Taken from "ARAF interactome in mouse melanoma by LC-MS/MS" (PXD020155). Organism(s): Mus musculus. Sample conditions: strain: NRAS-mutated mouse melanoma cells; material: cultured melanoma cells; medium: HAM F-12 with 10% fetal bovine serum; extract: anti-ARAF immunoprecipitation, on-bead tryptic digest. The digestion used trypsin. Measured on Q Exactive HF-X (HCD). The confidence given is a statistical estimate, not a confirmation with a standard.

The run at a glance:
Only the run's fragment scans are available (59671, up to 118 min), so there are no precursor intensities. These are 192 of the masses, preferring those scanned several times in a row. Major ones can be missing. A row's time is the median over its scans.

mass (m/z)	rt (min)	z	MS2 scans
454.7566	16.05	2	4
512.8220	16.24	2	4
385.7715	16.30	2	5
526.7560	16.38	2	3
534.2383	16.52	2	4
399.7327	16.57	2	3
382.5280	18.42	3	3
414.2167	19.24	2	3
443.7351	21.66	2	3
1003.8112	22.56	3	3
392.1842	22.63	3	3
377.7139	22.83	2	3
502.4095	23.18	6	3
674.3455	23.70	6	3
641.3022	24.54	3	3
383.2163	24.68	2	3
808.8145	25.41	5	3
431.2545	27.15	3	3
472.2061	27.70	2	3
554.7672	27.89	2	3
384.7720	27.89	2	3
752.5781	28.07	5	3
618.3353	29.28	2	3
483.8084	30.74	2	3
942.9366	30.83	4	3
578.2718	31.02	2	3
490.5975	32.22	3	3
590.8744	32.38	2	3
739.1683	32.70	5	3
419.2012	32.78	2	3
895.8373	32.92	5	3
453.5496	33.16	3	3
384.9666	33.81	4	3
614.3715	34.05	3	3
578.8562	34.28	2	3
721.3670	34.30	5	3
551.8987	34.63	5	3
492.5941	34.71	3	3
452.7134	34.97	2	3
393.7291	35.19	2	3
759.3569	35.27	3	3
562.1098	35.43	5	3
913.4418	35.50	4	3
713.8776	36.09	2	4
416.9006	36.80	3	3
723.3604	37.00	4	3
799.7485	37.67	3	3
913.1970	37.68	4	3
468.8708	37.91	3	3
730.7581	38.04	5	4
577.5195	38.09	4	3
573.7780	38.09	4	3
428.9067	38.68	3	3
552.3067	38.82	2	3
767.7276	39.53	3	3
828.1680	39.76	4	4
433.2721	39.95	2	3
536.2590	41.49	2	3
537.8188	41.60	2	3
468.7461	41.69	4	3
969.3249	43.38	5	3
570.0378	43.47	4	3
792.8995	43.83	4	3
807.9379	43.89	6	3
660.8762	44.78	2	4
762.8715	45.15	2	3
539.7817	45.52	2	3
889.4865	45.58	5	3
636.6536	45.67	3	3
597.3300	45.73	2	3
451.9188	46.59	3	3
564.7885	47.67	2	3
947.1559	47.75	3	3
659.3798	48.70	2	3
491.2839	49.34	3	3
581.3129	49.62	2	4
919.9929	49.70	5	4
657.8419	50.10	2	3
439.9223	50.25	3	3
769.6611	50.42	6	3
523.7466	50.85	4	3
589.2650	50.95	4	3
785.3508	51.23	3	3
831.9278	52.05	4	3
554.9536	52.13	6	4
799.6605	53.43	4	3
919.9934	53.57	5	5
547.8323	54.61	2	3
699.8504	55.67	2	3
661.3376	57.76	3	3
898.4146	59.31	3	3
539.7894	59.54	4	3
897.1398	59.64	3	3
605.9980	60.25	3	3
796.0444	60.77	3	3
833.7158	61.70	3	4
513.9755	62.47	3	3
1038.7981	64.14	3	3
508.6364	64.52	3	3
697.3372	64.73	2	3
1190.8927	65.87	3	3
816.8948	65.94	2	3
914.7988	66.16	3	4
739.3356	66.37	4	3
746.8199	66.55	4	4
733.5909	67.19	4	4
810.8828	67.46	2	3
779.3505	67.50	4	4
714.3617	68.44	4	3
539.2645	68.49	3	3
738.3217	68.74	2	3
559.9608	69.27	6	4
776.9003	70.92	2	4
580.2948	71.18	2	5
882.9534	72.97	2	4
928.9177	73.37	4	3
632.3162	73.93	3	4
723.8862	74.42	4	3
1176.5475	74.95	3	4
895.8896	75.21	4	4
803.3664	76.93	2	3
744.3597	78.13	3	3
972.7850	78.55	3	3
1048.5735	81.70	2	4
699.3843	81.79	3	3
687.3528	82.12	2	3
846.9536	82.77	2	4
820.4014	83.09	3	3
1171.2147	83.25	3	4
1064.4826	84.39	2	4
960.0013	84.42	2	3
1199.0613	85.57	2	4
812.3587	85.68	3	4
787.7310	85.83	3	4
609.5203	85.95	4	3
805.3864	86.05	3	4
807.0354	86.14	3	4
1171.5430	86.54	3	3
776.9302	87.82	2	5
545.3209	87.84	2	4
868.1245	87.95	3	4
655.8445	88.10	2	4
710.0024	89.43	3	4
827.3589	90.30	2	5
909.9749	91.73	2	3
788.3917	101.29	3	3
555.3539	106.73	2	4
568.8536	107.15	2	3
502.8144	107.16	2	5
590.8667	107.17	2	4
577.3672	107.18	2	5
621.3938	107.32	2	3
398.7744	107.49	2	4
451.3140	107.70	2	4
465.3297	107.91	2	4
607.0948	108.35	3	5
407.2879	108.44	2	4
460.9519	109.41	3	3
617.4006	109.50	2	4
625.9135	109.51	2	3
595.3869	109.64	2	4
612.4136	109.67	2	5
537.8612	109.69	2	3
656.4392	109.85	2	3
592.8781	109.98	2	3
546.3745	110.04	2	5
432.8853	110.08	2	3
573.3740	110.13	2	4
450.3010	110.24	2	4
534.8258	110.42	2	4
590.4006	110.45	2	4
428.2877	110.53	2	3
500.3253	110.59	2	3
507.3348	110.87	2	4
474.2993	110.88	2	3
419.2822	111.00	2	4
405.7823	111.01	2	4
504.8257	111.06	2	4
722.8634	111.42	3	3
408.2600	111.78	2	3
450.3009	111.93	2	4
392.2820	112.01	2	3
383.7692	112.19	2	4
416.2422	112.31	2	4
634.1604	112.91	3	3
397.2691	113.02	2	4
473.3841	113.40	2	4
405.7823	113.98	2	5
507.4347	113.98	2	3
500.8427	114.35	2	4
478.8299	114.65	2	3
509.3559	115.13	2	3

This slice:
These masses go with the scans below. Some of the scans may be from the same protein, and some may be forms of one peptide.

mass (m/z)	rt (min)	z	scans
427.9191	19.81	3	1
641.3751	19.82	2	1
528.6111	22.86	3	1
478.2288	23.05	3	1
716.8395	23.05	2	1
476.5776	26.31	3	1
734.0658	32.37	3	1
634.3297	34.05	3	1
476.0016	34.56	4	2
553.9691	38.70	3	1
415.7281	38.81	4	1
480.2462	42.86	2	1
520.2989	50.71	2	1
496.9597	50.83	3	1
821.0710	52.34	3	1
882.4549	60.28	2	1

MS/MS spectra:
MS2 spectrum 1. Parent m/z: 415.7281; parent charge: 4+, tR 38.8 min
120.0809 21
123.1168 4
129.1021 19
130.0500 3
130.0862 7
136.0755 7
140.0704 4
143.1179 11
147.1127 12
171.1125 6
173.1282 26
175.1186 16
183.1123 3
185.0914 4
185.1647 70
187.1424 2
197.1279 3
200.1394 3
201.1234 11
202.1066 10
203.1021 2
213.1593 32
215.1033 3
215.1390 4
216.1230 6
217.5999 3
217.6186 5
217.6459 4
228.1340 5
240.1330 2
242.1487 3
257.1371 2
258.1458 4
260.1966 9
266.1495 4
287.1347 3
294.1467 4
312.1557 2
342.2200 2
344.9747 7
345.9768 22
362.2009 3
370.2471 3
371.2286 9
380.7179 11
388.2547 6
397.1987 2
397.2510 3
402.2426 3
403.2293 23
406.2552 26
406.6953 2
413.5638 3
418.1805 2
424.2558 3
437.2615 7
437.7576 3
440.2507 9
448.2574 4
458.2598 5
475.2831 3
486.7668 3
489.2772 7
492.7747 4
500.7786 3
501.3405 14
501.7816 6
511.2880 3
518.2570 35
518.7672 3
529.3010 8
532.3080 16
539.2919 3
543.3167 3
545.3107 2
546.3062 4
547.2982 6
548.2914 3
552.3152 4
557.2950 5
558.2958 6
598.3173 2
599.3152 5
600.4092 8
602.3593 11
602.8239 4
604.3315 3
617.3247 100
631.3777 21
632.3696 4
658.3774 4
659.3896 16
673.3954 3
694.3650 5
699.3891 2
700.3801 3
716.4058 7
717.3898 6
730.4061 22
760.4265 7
Fragment assignments: 147.1127 -> y1 +K | 673.3954 -> y5 | 760.4265 -> y6 +S | 380.7179 -> y6²⁺ | 437.2615 -> y7²⁺ +L | 501.7816 -> y8²⁺ +E | 258.1458 -> b2 +KE | 371.2286 -> b3 +L | 458.2598 -> b4 +S | 529.3010 -> b5 +A | 129.1021 -> y1-H2O | 130.0862 -> y1-NH3 | 492.7747 -> y8-H2O²⁺ | 557.2950 -> y9-H2O²⁺ | 240.1330 -> b2-H2O | 440.2507 -> b4-H2O | 511.2880 -> b5-H2O
Candidates:
- KELSAEELSQRLEK (strong)
From: Eukaryotic translation initiation factor 4 gamma 3 (Eif4g3, Q80XI3)
Looks chimeric with: SLVGLGGTK [z=2] - 201.1234 -> b2 | 362.2009 -> y4 | 475.2831 -> y5 | 532.3080 -> y6 | 631.3777 -> y7

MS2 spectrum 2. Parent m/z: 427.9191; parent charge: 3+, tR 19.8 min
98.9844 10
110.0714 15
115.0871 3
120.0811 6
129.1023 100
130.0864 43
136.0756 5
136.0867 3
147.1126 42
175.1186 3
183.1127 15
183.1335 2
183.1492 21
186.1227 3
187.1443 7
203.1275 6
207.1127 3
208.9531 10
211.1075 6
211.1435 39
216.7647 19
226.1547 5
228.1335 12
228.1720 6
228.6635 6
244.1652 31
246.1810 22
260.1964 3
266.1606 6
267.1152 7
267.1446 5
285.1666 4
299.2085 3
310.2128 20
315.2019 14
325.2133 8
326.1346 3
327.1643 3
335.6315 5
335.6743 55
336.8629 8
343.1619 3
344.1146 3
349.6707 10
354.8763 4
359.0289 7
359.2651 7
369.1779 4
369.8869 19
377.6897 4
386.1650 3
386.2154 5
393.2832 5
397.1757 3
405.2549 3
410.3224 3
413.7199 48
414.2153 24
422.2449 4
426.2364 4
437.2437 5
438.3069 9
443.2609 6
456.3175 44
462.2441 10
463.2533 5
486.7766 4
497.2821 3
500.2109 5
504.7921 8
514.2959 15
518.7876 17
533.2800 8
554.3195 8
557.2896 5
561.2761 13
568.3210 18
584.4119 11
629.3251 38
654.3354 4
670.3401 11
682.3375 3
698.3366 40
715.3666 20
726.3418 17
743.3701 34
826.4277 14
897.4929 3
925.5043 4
Fragment assignments: 147.1126 -> y1 +K | 246.1810 -> y2 +V | 359.2651 -> y3 +L | 456.3175 -> y4 +P | 228.6635 -> y4²⁺ | 584.4119 -> y5 +K | 285.1666 -> b3 +AGR | 561.2761 -> b5 +EF | 698.3366 -> b6 +H | 349.6707 -> b6²⁺ | 826.4277 -> b7 +K | 413.7199 -> b7²⁺ | 462.2441 -> b8²⁺ +P | 518.7876 -> b9²⁺ +L | 568.3210 -> b10²⁺ +V | 129.1023 -> y1-H2O | 130.0864 -> y1-NH3 | 228.1720 -> y2-H2O | 438.3069 -> y4-H2O | 533.2800 -> a5 | 670.3401 -> a6 | 422.2449 -> p-NH3³⁺ | 310.2128 -> int. PLV | 110.0714 -> immonium H | 120.0811 -> immonium F
Candidates:
- AGREFHKPLVK (very strong)
From: Cytoplasmic polyadenylation element-binding protein 4 (Cpeb4, Q7TN98) (or a close relative)
Looks chimeric with: LNDAQAPK [z=2] - 228.1335 -> b2 | 244.1652 -> y2 | 315.2019 -> y3 | 343.1619 -> b3 | 443.2609 -> y4 | 514.2959 -> y5 | 629.3251 -> y6 | 743.3701 -> y7

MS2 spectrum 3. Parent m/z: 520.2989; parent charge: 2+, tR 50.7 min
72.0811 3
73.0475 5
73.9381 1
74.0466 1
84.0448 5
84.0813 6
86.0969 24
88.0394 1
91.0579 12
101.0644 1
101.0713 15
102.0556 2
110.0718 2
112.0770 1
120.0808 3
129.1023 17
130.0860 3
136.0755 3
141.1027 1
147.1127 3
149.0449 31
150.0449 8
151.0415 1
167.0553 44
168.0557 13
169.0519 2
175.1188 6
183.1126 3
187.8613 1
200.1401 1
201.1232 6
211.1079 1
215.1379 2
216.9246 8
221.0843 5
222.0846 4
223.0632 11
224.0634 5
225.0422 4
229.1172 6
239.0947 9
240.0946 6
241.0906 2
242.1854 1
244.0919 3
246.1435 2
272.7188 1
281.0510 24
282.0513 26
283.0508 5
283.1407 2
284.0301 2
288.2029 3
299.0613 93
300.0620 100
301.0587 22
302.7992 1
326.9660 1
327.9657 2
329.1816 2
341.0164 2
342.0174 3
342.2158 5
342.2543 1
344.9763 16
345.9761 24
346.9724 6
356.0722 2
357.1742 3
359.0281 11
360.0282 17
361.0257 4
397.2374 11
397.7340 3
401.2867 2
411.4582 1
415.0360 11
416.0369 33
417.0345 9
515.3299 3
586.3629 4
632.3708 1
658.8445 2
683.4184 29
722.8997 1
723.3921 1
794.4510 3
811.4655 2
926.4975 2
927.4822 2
Fragment assignments: 175.1188 -> y1 +R | 288.2029 -> y2 +L | 401.2867 -> y3 +L | 515.3299 -> y4 +N | 586.3629 -> y5 +A | 683.4184 -> y6 +P | 342.2158 -> y6²⁺ | 811.4655 -> y7 +Q | 926.4975 -> y8 +D | 229.1172 -> b2 +LD | 357.1742 -> b3 +Q | 794.4510 -> y7-NH3 | 397.7340 -> y7-NH3²⁺ | 211.1079 -> b2-H2O | 201.1232 -> a2 | 329.1816 -> a3 | 84.0448 -> immonium Q-NH3 | 86.0969 -> immonium L/I | 88.0394 -> immonium D | 101.0713 -> immonium Q
Candidates:
- LDQPANLLR (strong)
From: Eukaryotic translation initiation factor 4 gamma 3 (Eif4g3, Q80XI3)

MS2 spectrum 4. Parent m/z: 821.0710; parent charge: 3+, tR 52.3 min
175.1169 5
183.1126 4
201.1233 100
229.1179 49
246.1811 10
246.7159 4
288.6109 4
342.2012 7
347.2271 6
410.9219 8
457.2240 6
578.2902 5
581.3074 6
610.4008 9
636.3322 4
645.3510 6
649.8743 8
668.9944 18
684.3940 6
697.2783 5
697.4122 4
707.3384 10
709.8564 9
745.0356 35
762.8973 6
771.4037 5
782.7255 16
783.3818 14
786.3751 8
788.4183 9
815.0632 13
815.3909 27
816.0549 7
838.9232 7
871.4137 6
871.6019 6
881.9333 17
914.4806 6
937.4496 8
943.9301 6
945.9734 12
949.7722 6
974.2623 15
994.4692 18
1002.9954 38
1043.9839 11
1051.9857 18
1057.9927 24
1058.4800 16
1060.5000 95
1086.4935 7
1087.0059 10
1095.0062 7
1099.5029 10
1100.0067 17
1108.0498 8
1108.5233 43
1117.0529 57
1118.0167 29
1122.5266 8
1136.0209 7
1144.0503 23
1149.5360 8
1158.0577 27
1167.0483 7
Fragment assignments: 246.1811 -> y2 +VK | 347.2271 -> y3 +T | 645.3510 -> y10²⁺ | 881.9333 -> y14²⁺ | 945.9734 -> y15²⁺ +Q | 1002.9954 -> y16²⁺ +N | 1060.5000 -> y17²⁺ +D | 707.3384 -> y17³⁺ | 1117.0529 -> y18²⁺ +L | 745.0356 -> y18³⁺ | 782.7255 -> y19³⁺ +L | 229.1179 -> b2 +DL | 342.2012 -> b3 +L | 457.2240 -> b4 +D | 786.3751 -> b7 +NQS | 871.4137 -> b14²⁺ | 1057.9927 -> b17²⁺ +MLE | 1108.5233 -> b18²⁺ +T | 1158.0577 -> b19²⁺ +V | 937.4496 -> y15-NH3²⁺ | 994.4692 -> y16-NH3²⁺ | 1051.9857 -> y17-NH3²⁺ | 1108.0498 -> y18-H2O²⁺ | 1099.5029 -> b18-H2O²⁺ | 1100.0067 -> b18-NH3²⁺ | 1149.5360 -> b19-NH3²⁺ | 201.1233 -> a2 | 815.0632 -> p-H2O³⁺ | 815.3909 -> p-NH3³⁺
Candidates:
- DLLDNQSQEEQRREMLETVK (very strong)
From: Eukaryotic translation initiation factor 4 gamma 3 (Eif4g3, Q80XI3)

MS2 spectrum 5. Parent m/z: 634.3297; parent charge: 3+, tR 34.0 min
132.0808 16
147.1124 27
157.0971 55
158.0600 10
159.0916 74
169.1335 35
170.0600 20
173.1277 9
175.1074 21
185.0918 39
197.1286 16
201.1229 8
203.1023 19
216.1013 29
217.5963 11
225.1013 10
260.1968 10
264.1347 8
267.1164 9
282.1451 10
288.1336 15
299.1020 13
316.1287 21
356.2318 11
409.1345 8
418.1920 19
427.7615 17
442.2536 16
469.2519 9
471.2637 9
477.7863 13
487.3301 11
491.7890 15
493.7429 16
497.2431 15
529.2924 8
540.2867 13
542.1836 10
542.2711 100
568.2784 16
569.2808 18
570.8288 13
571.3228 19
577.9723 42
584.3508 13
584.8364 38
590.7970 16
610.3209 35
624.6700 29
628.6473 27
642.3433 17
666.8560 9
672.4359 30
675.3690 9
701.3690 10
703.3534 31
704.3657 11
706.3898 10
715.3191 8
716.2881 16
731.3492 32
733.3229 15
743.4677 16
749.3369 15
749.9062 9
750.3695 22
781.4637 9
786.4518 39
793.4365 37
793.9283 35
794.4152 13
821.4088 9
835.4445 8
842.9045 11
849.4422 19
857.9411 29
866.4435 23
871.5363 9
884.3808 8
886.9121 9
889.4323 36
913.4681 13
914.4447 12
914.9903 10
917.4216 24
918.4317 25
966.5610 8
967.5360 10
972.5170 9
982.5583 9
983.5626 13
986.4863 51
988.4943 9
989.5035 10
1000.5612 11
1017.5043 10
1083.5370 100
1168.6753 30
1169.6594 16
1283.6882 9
Fragment assignments: 147.1124 -> y1 +K | 260.1968 -> y2 +L | 487.3301 -> y5 +GVA | 672.4359 -> y7 +GK | 743.4677 -> y8 +A | 871.5363 -> y9 +Q | 1000.5612 -> y10 +E | 1168.6753 -> y12 +PA | 584.8364 -> y12²⁺ | 1283.6882 -> y13 +D | 642.3433 -> y13²⁺ | 706.3898 -> y14²⁺ +K | 749.9062 -> y15²⁺ +S | 793.4365 -> y16²⁺ +S | 529.2924 -> y16³⁺ | 857.9411 -> y17²⁺ +E | 316.1287 -> b2 +WE | 733.3229 -> b6 | 821.4088 -> b16²⁺ | 427.7615 -> y9-NH3²⁺ | 982.5583 -> y10-H2O | 983.5626 -> y10-NH3 | 491.7890 -> y10-H2O²⁺ | 849.4422 -> y17-NH3²⁺ | 716.2881 -> b6-NH3 | 884.3808 -> b8-NH3 | 288.1336 -> a2 | 628.6473 -> p-NH3³⁺ | 418.1920 -> int. SSKD | 159.0916 -> immonium W
Candidates:
- WESSKDPAEQAGKGVALK (very strong)
From: Eukaryotic translation initiation factor 4 gamma 3 (Eif4g3, Q80XI3)

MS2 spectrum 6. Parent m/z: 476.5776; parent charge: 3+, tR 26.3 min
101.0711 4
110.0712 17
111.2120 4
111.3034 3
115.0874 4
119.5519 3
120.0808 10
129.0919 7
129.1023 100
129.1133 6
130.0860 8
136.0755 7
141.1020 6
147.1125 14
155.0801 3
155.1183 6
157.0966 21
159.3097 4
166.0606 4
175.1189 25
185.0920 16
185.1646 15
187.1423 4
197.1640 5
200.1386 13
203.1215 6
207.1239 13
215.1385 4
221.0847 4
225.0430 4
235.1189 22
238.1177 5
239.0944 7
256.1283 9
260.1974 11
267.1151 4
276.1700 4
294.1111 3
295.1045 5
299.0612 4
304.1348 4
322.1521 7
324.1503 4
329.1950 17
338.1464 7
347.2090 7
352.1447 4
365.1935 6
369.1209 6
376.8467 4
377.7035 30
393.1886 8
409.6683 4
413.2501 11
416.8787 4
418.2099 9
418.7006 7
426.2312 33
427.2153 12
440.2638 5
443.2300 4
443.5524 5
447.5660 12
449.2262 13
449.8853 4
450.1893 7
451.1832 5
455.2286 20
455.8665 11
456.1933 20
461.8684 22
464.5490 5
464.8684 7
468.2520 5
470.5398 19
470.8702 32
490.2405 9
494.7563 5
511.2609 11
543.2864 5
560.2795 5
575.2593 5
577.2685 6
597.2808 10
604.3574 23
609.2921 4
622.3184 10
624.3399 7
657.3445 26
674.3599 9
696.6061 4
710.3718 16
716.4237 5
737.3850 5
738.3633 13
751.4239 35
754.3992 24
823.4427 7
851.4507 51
Fragment assignments: 175.1189 -> y1 +R | 657.3445 -> y5 | 754.3992 -> y6 +P | 377.7035 -> y6²⁺ | 851.4507 -> y7 +P | 426.2312 -> y7²⁺ | 494.7563 -> y8²⁺ +H | 543.2864 -> y9²⁺ +P | 622.3184 -> y11²⁺ +AS | 447.5660 -> y12³⁺ +P | 185.0920 -> b2 +SP | 256.1283 -> b3 +A | 577.2685 -> b6 +SPH | 238.1177 -> b3-H2O | 157.0966 -> a2 | 322.1521 -> int. SPH | 393.1886 -> int. ASPH | 443.2300 -> int. PPFT | 490.2405 -> int. PASPH | 110.0712 -> immonium H | 120.0808 -> immonium F | 129.1133 -> immonium R
Candidates:
- SPASPHPPPFTHR (very strong)
From: Cytoplasmic polyadenylation element-binding protein 4 (Cpeb4, Q7TN98)

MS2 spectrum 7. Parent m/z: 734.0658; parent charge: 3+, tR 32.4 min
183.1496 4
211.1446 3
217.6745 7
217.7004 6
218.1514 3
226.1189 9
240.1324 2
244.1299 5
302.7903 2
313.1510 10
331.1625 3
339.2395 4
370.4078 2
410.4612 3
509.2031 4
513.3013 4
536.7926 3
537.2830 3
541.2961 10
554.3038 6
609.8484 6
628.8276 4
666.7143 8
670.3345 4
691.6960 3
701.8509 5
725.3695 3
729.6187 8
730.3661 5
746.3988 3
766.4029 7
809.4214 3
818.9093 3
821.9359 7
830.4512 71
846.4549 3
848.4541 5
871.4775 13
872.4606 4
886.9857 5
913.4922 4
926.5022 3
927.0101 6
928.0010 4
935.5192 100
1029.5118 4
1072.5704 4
Fragment assignments: 746.3988 -> y14²⁺ | 830.4512 -> y16²⁺ +PA | 886.9857 -> y17²⁺ +I | 935.5192 -> y18²⁺ +P | 666.7143 -> y19³⁺ +K | 331.1625 -> b3 +SDK | 541.2961 -> b5 +PI | 766.4029 -> b8 +PAG | 821.9359 -> y16-NH3²⁺ | 926.5022 -> y18-H2O²⁺ | 927.0101 -> y18-NH3²⁺ | 313.1510 -> b3-H2O | 513.3013 -> a5 | 183.1496 -> int. PI-CO | 211.1446 -> int. PI | 226.1189 -> int. PAG | 244.1299 -> int. DK | 339.2395 -> int. KPI | 554.3038 -> int. PAGTAR
Candidates:
- SDKPIPAGTARPNTFLRGSSK (strong)
From: Eukaryotic translation initiation factor 4 gamma 3 (Eif4g3, Q80XI3)

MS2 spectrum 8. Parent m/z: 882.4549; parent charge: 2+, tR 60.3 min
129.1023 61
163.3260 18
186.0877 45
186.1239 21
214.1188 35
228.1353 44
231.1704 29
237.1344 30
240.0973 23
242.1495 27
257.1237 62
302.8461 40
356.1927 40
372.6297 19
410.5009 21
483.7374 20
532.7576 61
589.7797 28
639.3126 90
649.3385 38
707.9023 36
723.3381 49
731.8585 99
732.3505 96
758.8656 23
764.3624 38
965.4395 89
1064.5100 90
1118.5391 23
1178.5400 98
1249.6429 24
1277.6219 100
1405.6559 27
Fragment assignments: 231.1704 -> y2 +VL | 237.1344 -> b2 +HV | 649.3385 -> b6 | 764.3624 -> b7 +D | 965.4395 -> b9 +SN | 1064.5100 -> b10 +V | 532.7576 -> b10²⁺ | 1178.5400 -> b11 +N | 589.7797 -> b11²⁺ | 1277.6219 -> b12 +V | 639.3126 -> b12²⁺ | 1405.6559 -> b13 +Q | 731.8585 -> b14²⁺ +G | 723.3381 -> b14-NH3²⁺ | 758.8656 -> b15-NH3²⁺ | 186.0877 -> int. QG | 186.1239 -> int. NV-CO | 214.1188 -> int. NV | 228.1353 -> int. VQ | 257.1237 -> int. QGA | 356.1927 -> int. VQGA
Candidates:
- HVQNGLDSNVNVQGAVL (very strong)
From: Pre-mRNA-splicing regulator WTAP (Wtap, E0CYH0)

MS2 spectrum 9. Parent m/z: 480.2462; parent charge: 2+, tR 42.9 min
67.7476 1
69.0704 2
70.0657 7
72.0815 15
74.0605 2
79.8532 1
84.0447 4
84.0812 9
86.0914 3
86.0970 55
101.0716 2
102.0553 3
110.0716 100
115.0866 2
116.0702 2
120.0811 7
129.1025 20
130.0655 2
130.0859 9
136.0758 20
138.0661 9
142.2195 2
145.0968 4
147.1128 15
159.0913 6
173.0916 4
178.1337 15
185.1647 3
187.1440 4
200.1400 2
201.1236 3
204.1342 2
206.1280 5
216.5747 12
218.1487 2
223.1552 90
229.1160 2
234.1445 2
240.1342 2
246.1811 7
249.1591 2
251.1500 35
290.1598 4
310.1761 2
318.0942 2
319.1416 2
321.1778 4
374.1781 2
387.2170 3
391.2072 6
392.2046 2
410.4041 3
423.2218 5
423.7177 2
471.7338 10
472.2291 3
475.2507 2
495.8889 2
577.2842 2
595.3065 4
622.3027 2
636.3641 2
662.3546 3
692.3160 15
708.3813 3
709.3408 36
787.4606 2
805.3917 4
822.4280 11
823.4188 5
Fragment assignments: 319.1416 -> y2 +WN | 475.2507 -> y3 +R | 622.3027 -> y4 +F | 709.3408 -> y5 +S | 822.4280 -> y6 +I | 251.1500 -> b2 +HI | 321.1778 -> b5²⁺ +SFR | 692.3160 -> y5-NH3 | 805.3917 -> y6-NH3 | 223.1552 -> a2 | 471.7338 -> p-NH3²⁺ | 201.1236 -> int. IS | 391.2072 -> int. SFR | 577.2842 -> int. SFRW | 86.0970 -> immonium L/I | 110.0716 -> immonium H | 120.0811 -> immonium F | 159.0913 -> immonium W
Candidates:
- HISFRWN (strong)
From: Cytoplasmic polyadenylation element-binding protein 4 (Cpeb4, Q7TN98)

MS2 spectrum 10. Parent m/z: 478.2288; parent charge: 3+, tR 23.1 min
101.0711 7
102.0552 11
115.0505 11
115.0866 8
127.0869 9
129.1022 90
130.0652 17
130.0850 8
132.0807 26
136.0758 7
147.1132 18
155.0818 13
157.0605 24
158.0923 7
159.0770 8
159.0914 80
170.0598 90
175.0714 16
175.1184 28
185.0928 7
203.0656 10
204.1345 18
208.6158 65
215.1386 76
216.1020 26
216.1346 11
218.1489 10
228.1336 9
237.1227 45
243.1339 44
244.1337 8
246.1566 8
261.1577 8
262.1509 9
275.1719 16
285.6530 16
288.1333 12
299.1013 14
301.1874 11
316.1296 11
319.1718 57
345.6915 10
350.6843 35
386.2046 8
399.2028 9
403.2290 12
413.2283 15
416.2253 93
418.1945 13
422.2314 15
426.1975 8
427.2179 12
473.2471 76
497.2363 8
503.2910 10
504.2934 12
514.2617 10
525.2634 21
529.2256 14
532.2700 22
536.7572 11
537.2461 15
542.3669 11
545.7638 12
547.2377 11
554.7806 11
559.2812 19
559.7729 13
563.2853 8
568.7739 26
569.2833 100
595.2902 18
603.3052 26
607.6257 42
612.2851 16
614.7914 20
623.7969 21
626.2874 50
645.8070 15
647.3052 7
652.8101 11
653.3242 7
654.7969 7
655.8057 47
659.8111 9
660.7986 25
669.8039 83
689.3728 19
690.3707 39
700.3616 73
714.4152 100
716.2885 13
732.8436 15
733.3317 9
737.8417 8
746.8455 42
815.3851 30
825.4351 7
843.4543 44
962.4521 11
Relative to scan 5, the neutral mass is about 468.30 Da lighter. Recurring here: scan 5's b2 and y1. Shifted by that mass: that scan's y7 to 204.1345 (y2 here), y8 to 275.1719 (y3 here), y9 to 403.2290 (y4 here), y10 to 532.2700 (y5 here), y12 to 700.3616 (y7 here).
Fragment assignments: 147.1132 -> y1 +K | 204.1345 -> y2 +G | 275.1719 -> y3 +A | 403.2290 -> y4 +Q | 532.2700 -> y5 +E | 603.3052 -> y6 +A | 700.3616 -> y7 +P | 350.6843 -> y7²⁺ | 815.3851 -> y8 +D | 559.2812 -> y11²⁺ +SSK | 623.7969 -> y12²⁺ +E | 316.1296 -> b2 +WE | 129.1022 -> y1-H2O | 130.0850 -> y1-NH3 | 386.2046 -> y4-NH3 | 514.2617 -> y5-H2O | 614.7914 -> y12-H2O²⁺ | 716.2885 -> b6-NH3 | 288.1333 -> a2 | 101.0711 -> immonium Q | 102.0552 -> immonium E | 159.0914 -> immonium W
Candidates:
- WESSKDPAEQAGK (very strong)
From: Eukaryotic translation initiation factor 4 gamma 3 (Eif4g3, Q80XI3)
Looks chimeric with: LEGDLKGPK [z=2] - 243.1339 -> b2 | 301.1874 -> y3 | 542.3669 -> y5 | 714.4152 -> y7 | 843.4543 -> y8

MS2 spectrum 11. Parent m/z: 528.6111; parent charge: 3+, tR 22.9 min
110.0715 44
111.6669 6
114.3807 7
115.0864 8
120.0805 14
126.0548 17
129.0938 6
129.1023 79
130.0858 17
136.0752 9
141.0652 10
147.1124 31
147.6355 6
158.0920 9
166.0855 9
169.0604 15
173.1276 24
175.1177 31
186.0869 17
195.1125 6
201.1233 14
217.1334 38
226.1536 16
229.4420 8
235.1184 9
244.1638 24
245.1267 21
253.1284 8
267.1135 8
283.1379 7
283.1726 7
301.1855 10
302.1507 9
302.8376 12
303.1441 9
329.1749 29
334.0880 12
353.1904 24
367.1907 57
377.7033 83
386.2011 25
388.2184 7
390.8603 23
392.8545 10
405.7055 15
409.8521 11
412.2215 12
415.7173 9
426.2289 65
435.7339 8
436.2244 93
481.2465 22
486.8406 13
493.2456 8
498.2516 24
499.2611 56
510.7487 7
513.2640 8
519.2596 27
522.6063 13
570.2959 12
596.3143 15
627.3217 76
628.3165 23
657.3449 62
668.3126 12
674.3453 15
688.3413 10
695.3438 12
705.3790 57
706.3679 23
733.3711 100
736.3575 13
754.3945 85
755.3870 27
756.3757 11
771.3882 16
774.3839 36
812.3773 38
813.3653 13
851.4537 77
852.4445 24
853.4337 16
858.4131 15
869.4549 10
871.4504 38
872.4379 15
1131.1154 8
Against scan 6, this peptide measures about 156.10 Da heavier. Recurring here: scan 6's y1, y5, y6, y6²⁺, y7 and y7²⁺. Moved by the same mass: that scan's b6 to 733.3711 (b7 here).
Fragment assignments: 175.1177 -> y1 +R | 657.3449 -> y5 | 329.1749 -> y5²⁺ | 754.3945 -> y6 +P | 377.7033 -> y6²⁺ | 851.4537 -> y7 +P | 426.2289 -> y7²⁺ | 499.2611 -> b5 | 596.3143 -> b6 +P | 733.3711 -> b7 +H | 367.1907 -> b7²⁺ | 415.7173 -> b8²⁺ +P | 158.0920 -> y1-NH3 | 481.2465 -> b5-H2O | 628.3165 -> b12-NH3²⁺ | 705.3790 -> a7 | 522.6063 -> p-H2O³⁺ | 110.0715 -> immonium H | 120.0805 -> immonium F
Candidates:
- RSPASPHPPPFTHR (strong)
From: Cytoplasmic polyadenylation element-binding protein 4 (Cpeb4, Q7TN98)

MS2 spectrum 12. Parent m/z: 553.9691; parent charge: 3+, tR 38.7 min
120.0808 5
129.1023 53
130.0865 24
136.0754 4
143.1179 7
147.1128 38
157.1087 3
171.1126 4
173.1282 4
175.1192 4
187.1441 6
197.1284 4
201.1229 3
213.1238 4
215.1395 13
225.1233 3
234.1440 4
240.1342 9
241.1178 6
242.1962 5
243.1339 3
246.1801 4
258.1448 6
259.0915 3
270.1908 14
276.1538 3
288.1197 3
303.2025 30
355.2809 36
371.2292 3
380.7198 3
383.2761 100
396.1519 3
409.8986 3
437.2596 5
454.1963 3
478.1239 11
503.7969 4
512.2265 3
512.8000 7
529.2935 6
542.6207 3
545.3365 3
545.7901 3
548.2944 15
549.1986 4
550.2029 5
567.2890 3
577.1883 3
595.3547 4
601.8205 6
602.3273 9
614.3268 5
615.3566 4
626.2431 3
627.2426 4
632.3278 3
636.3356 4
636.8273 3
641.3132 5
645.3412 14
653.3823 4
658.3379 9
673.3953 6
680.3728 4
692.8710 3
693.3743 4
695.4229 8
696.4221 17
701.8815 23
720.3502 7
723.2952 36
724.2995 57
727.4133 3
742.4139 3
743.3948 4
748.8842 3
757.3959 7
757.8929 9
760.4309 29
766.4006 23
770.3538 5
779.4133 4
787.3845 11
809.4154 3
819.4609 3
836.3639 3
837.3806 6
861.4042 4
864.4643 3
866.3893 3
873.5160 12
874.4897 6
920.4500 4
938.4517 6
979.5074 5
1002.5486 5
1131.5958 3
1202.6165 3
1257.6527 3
Same neutral mass as scan 1, in a different charge state and at about the same time. The peaks in common include that scan's b2, b3, b5, y1, y5, y6, y6²⁺ and y7²⁺.
Fragment assignments: 147.1128 -> y1 +K | 276.1538 -> y2 +E | 545.3365 -> y4 +RL | 673.3953 -> y5 +Q | 760.4309 -> y6 +S | 380.7198 -> y6²⁺ | 873.5160 -> y7 +L | 437.2596 -> y7²⁺ | 1002.5486 -> y8 +E | 1131.5958 -> y9 +E | 1202.6165 -> y10 +A | 601.8205 -> y10²⁺ | 645.3412 -> y11²⁺ +S | 701.8815 -> y12²⁺ +L | 766.4006 -> y13²⁺ +E | 258.1448 -> b2 +KE | 371.2292 -> b3 +L | 529.2935 -> b5 +SA | 658.3379 -> b6 +E | 787.3845 -> b7 +E | 636.3356 -> b11²⁺ | 692.8710 -> b12²⁺ +L | 757.3959 -> b13²⁺ +E | 129.1023 -> y1-H2O | 130.0865 -> y1-NH3 | 742.4139 -> y6-H2O | 743.3948 -> y6-NH3 | 636.8273 -> y11-NH3²⁺ | 693.3743 -> y12-NH3²⁺ | 757.8929 -> y13-NH3²⁺ | 240.1342 -> b2-H2O | 241.1178 -> b2-NH3 | 641.3132 -> b6-NH3 | 770.3538 -> b7-NH3 | 748.8842 -> b13-NH3²⁺ | 548.2944 -> p-NH3³⁺ | 288.1197 -> int. SAE
Candidates:
- KELSAEELSQRLEK (very strong)
From: Eukaryotic translation initiation factor 4 gamma 3 (Eif4g3, Q80XI3)

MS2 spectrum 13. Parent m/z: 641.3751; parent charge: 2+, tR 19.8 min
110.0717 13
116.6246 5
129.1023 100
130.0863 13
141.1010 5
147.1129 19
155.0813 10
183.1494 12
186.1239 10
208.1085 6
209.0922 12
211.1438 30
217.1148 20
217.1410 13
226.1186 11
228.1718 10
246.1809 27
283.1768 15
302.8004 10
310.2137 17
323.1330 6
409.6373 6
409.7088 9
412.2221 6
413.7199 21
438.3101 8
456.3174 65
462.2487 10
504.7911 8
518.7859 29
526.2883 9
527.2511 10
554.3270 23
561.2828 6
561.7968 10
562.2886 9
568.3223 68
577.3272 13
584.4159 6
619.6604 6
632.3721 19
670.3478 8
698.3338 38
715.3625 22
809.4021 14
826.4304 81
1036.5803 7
The same neutral mass as scan 2, at another charge and at about the same time. Shared peaks include scan 2's b7²⁺, b8²⁺, b9²⁺, b10²⁺, y1, y2, y4 and y5.
Fragment assignments: 147.1129 -> y1 +K | 246.1809 -> y2 +V | 456.3174 -> y4 +PL | 584.4159 -> y5 +K | 561.2828 -> b5 | 698.3338 -> b6 +H | 826.4304 -> b7 +K | 413.7199 -> b7²⁺ | 462.2487 -> b8²⁺ +P | 1036.5803 -> b9 +L | 518.7859 -> b9²⁺ | 568.3223 -> b10²⁺ +V | 129.1023 -> y1-H2O | 130.0863 -> y1-NH3 | 228.1718 -> y2-H2O | 438.3101 -> y4-H2O | 809.4021 -> b7-NH3 | 632.3721 -> p-H2O²⁺ | 183.1494 -> int. PL-CO | 211.1438 -> int. PL | 310.2137 -> int. PLV | 110.0717 -> immonium H
Candidates:
- AGREFHKPLVK (very strong)
From: Cytoplasmic polyadenylation element-binding protein 4 (Cpeb4, Q7TN98) (or a close relative)

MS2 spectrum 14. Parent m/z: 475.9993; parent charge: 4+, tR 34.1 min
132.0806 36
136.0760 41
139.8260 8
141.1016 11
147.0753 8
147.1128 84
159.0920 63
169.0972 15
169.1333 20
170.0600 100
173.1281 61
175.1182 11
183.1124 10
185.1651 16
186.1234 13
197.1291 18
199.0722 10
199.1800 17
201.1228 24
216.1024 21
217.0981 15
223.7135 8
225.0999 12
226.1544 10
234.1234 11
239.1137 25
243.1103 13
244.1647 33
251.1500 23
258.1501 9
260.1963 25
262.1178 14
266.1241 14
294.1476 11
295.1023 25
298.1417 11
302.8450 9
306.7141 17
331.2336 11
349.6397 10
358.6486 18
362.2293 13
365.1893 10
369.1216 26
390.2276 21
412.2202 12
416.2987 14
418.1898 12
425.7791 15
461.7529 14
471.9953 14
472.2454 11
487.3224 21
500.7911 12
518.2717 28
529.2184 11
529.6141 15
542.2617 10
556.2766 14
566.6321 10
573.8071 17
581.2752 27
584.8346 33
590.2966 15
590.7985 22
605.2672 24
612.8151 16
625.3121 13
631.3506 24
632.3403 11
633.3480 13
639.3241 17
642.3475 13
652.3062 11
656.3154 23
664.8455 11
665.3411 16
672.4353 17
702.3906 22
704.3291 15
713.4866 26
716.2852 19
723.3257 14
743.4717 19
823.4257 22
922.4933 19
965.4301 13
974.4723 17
The same neutral mass as scan 5, in a different charge state and at about the same time. Shared peaks include scan 5's y1, y2, y5, y7, y8, y12²⁺ and y13²⁺.
Fragment assignments: 147.1128 -> y1 +K | 260.1963 -> y2 +L | 331.2336 -> y3 +A | 487.3224 -> y5 +GV | 244.1647 -> y5²⁺ | 672.4353 -> y7 +GK | 743.4717 -> y8 +A | 500.7911 -> y10²⁺ +EQ | 584.8346 -> y12²⁺ +PA | 390.2276 -> y12³⁺ | 642.3475 -> y13²⁺ +D | 633.3480 -> y13-H2O²⁺ | 716.2852 -> b6-NH3 | 358.6486 -> b6-NH3²⁺ | 412.2202 -> int. KDPA | 418.1898 -> int. SSKD | 159.0920 -> immonium W
Candidates:
- WESSKDPAEQAGKGVALK (very strong)
From: Eukaryotic translation initiation factor 4 gamma 3 (Eif4g3, Q80XI3)

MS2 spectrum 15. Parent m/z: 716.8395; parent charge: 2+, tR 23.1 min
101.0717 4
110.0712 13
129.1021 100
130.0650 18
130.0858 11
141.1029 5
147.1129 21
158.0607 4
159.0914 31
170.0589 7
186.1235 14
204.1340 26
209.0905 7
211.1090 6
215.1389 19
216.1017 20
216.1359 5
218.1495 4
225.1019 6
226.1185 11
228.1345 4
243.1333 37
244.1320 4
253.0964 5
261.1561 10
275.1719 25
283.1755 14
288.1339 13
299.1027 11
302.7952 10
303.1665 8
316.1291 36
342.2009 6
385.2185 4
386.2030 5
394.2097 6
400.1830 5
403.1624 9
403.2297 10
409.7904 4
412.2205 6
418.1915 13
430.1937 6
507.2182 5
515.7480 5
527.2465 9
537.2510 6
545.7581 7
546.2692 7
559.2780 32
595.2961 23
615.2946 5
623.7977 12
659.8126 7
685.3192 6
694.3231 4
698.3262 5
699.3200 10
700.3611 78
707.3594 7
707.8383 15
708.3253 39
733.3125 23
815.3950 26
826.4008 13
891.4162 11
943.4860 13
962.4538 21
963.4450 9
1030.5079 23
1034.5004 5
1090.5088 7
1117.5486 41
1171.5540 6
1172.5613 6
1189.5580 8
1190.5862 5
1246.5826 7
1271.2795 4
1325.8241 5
The same neutral mass as scan 10, in a different charge state and at about the same time. The peaks in common include that scan's y1, y2, y3, y4, y7, y8, y11²⁺ and y12²⁺.
Fragment assignments: 147.1129 -> y1 +K | 204.1340 -> y2 +G | 275.1719 -> y3 +A | 403.2297 -> y4 +Q | 700.3611 -> y7 +PAE | 815.3950 -> y8 +D | 943.4860 -> y9 +K | 1030.5079 -> y10 +S | 1117.5486 -> y11 +S | 559.2780 -> y11²⁺ | 1246.5826 -> y12 +E | 623.7977 -> y12²⁺ | 316.1291 -> b2 +WE | 403.1624 -> b3 +S | 733.3125 -> b6 +SKD | 129.1021 -> y1-H2O | 130.0858 -> y1-NH3 | 186.1235 -> y2-H2O | 385.2185 -> y4-H2O | 386.2030 -> y4-NH3 | 507.2182 -> b9-NH3²⁺ | 288.1339 -> a2 | 707.8383 -> p-H2O²⁺ | 708.3253 -> p-NH3²⁺ | 216.1359 -> int. SK | 303.1665 -> int. SSK | 400.1830 -> int. AEQA | 412.2205 -> int. KDPA | 418.1915 -> int. SSKD | 101.0717 -> immonium Q | 159.0914 -> immonium W
Candidates:
- WESSKDPAEQAGK (very strong)
From: Eukaryotic translation initiation factor 4 gamma 3 (Eif4g3, Q80XI3)
Looks chimeric with: LEVQATDREENK [z=2] - 243.1333 -> b2 | 261.1561 -> y2 | 342.2009 -> b3 | 891.4162 -> y7 | 962.4538 -> y8 | 1090.5088 -> y9 | 1171.5540 -> b10

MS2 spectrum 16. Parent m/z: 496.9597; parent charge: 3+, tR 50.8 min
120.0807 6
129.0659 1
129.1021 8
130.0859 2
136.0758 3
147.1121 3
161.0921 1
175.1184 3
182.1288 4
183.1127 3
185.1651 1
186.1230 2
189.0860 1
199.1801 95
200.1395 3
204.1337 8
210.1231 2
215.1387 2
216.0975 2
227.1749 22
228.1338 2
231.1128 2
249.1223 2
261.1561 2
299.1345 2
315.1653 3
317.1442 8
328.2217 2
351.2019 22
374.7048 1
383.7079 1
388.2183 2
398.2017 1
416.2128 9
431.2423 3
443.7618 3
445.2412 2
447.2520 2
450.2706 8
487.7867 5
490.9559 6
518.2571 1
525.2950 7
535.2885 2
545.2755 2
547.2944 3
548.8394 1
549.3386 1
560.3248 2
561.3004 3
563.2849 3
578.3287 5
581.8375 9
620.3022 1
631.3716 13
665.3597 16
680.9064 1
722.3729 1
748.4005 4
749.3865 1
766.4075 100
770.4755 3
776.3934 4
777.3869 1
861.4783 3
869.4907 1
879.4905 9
Fragment assignments: 175.1184 -> y1 +R | 443.7618 -> y7²⁺ | 525.2950 -> y8²⁺ +Y | 581.8375 -> y9²⁺ +L | 631.3716 -> y10²⁺ +V | 680.9064 -> y11²⁺ +V | 228.1338 -> b2 +QV | 869.4907 -> y7-NH3 | 210.1231 -> b2-H2O | 200.1395 -> a2 | 490.9559 -> p-H2O³⁺ | 136.0758 -> immonium Y
Candidates:
- QVVLYSIRNQLR (strong)
From: Protein FAM91A1 (Fam91a1, Q3UVG3)
Looks chimeric with: LITSQVFGK [z=2] - 147.1121 -> y1 | 204.1337 -> y2 | 227.1749 -> b2 | 328.2217 -> b3 | 351.2019 -> y3 | 450.2706 -> y4 | 578.3287 -> y5 | 665.3597 -> y6 | 766.4075 -> y7 | 879.4905 -> y8

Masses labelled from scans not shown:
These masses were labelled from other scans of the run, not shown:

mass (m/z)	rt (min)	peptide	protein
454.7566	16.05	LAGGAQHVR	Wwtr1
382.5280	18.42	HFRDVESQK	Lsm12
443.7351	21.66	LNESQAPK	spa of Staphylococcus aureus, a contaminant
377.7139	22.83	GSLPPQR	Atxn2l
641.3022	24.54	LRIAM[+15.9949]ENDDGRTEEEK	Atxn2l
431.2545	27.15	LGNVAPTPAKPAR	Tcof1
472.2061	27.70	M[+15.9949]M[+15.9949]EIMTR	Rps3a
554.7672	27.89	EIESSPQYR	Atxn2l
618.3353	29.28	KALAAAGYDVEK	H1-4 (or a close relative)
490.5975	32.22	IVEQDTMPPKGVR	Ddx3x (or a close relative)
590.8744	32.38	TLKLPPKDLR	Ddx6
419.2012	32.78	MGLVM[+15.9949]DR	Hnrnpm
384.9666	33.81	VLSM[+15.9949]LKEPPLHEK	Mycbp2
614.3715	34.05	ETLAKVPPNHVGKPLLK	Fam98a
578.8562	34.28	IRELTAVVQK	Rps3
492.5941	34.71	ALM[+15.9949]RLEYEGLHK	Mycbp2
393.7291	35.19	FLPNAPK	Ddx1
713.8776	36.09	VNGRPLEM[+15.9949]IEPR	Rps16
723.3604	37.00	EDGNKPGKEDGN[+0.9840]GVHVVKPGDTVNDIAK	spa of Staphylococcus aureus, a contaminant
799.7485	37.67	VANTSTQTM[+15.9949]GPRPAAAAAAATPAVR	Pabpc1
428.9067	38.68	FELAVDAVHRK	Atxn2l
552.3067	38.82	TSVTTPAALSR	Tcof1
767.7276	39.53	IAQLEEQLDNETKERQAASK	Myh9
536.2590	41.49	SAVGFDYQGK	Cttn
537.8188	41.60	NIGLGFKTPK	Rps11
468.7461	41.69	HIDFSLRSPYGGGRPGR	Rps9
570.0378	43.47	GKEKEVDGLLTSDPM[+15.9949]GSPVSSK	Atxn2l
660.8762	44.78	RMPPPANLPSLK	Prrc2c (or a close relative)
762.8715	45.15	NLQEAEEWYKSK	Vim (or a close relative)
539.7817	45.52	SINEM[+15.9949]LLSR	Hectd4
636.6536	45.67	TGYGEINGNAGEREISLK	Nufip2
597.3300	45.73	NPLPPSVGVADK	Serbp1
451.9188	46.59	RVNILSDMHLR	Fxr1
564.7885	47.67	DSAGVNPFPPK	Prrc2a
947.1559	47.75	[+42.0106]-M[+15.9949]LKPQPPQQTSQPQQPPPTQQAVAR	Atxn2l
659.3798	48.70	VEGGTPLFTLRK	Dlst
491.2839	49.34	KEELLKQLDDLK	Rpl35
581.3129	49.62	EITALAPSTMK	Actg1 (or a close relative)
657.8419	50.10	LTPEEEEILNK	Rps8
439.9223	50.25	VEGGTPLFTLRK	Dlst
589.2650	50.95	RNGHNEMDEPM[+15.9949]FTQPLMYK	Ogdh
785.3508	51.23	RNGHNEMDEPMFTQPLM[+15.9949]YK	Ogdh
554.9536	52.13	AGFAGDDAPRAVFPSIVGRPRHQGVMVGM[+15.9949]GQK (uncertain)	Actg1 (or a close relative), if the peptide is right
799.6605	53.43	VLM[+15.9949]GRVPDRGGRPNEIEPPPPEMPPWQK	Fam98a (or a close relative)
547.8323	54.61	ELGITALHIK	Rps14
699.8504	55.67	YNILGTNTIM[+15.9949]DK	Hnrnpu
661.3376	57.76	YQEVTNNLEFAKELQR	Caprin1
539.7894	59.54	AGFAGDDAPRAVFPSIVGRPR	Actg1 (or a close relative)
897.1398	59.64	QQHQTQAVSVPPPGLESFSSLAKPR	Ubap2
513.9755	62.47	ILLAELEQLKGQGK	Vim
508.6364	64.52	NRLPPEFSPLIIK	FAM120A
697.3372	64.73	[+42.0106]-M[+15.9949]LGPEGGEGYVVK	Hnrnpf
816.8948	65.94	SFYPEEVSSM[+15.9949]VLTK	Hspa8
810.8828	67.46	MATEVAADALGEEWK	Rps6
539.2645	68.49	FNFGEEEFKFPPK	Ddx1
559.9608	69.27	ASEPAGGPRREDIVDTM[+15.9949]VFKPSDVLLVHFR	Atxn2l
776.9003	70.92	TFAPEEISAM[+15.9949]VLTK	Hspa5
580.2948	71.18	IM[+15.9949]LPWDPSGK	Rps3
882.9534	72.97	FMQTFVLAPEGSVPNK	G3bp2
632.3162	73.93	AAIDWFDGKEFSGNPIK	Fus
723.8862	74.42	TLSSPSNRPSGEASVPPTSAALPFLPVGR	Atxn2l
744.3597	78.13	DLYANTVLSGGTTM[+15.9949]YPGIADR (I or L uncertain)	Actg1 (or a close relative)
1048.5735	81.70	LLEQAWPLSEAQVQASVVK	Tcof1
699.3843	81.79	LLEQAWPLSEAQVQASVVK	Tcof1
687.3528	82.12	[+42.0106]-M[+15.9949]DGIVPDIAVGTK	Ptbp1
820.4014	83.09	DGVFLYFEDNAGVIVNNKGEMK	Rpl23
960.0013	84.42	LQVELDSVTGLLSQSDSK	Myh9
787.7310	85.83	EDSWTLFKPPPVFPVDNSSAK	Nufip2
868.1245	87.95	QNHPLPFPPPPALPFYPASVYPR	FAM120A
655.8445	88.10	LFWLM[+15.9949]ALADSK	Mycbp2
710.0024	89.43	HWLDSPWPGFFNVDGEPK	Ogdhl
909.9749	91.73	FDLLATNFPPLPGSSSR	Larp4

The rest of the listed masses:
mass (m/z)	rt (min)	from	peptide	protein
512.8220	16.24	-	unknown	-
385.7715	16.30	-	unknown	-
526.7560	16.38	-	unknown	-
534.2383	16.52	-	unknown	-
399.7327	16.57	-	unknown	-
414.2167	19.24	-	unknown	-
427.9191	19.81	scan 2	AGREFHKPLVK	Cpeb4 (or a close relative)
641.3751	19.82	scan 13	AGREFHKPLVK	Cpeb4 (or a close relative)
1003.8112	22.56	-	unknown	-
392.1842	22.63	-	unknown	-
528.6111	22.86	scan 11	RSPASPHPPPFTHR	Cpeb4
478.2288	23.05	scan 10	WESSKDPAEQAGK	Eif4g3
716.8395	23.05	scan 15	WESSKDPAEQAGK	Eif4g3
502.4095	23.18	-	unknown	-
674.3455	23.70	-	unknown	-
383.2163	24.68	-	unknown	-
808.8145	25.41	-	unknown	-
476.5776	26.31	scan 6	SPASPHPPPFTHR	Cpeb4
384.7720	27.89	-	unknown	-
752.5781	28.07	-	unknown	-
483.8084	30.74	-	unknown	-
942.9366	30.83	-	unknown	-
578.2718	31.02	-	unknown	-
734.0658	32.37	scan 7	SDKPIPAGTARPNTFLRGSSK	Eif4g3
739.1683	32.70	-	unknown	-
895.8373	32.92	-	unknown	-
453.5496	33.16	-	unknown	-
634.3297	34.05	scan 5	WESSKDPAEQAGKGVALK	Eif4g3
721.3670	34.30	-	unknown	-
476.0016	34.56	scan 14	WESSKDPAEQAGKGVALK	Eif4g3
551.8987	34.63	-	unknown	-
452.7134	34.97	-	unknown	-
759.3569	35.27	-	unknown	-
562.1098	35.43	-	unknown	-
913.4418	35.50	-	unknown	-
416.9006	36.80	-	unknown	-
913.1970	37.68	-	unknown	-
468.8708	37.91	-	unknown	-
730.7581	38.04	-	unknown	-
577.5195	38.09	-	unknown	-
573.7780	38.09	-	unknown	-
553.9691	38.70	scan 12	KELSAEELSQRLEK	Eif4g3
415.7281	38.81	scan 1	KELSAEELSQRLEK	Eif4g3
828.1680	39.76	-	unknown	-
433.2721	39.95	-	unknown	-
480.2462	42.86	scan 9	HISFRWN	Cpeb4
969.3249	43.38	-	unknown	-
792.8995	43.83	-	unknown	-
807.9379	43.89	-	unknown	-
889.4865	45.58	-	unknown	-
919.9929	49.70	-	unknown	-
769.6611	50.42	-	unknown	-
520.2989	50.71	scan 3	LDQPANLLR	Eif4g3
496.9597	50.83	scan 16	QVVLYSIRNQLR	Fam91a1
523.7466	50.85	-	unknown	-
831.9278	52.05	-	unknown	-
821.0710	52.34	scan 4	DLLDNQSQEEQRREMLETVK	Eif4g3
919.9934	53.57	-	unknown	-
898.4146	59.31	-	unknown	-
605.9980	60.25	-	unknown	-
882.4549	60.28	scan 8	HVQNGLDSNVNVQGAVL	Wtap
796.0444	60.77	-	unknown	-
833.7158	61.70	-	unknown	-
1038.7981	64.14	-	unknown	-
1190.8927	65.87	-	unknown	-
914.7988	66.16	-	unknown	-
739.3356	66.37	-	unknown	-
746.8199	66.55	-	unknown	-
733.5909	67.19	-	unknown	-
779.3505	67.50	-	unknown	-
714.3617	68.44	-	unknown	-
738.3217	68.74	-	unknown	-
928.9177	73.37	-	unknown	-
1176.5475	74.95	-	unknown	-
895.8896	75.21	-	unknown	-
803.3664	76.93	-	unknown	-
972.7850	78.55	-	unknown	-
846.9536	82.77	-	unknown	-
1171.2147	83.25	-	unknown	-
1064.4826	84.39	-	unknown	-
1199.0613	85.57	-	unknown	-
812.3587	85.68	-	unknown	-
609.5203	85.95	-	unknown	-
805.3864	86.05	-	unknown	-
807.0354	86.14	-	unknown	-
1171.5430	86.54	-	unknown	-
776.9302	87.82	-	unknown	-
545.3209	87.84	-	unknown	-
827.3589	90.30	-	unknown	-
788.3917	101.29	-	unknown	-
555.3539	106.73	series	likely an ethoxylated polymer, in a series 44.026 Da apart in neutral mass	-
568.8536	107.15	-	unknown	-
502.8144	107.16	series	likely an ethoxylated polymer, in a series 44.026 Da apart in neutral mass	-
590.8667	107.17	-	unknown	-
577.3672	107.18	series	likely an ethoxylated polymer, in a series 44.026 Da apart in neutral mass	-
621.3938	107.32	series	likely an ethoxylated polymer, in a series 44.026 Da apart in neutral mass	-
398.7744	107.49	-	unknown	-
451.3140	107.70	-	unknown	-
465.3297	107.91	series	likely an ethoxylated polymer, in a series 44.026 Da apart in neutral mass	-
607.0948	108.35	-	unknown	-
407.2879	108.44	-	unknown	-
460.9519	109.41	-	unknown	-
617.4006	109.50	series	likely an ethoxylated polymer, in a series 44.026 Da apart in neutral mass	-
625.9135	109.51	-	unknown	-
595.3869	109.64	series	likely an ethoxylated polymer, in a series 44.026 Da apart in neutral mass	-
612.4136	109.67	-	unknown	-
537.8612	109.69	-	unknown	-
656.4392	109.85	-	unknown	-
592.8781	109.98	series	likely an ethoxylated polymer, in a series 44.026 Da apart in neutral mass	-
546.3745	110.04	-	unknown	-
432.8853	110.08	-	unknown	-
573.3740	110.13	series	likely an ethoxylated polymer, in a series 44.026 Da apart in neutral mass	-
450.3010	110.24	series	likely an ethoxylated polymer, in a series 44.026 Da apart in neutral mass	-
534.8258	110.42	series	likely an ethoxylated polymer, in a series 44.026 Da apart in neutral mass	-
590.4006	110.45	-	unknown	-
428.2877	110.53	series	likely an ethoxylated polymer, in a series 44.026 Da apart in neutral mass	-
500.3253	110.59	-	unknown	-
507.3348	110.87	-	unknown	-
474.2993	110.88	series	likely an ethoxylated polymer, in a series 44.026 Da apart in neutral mass	-
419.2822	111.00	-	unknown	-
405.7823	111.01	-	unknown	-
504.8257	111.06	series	likely an ethoxylated polymer, in a series 44.026 Da apart in neutral mass	-
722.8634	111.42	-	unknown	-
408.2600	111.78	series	likely an ethoxylated polymer, in a series 44.026 Da apart in neutral mass	-
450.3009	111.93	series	likely an ethoxylated polymer, in a series 44.026 Da apart in neutral mass	-
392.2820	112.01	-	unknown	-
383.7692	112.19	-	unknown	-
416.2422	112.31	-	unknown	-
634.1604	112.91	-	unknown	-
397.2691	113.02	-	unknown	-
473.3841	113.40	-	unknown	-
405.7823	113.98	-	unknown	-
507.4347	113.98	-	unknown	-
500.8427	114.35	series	likely an ethoxylated polymer, in a series 44.026 Da apart in neutral mass	-
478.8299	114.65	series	likely an ethoxylated polymer, in a series 44.026 Da apart in neutral mass	-
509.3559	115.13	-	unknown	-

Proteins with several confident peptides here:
- Scans 1, 3, 4, 5, 7, 10, 12, 14 and 15: 6 peptides of Eukaryotic translation initiation factor 4 gamma 3 (Eif4g3, Q80XI3). These scans cover residues 1132-1172, 1413-1426, 1515-1523 and 1543-1560 of its 1579 residues.
- Scans 2, 6, 9, 11 and 13: 4 peptides of Cytoplasmic polyadenylation element-binding protein 4 (Cpeb4, Q7TN98). These scans cover residues 251-264, 705-715 and 723-729 of its 729 residues. 1 of the peptides could also come from a close relative.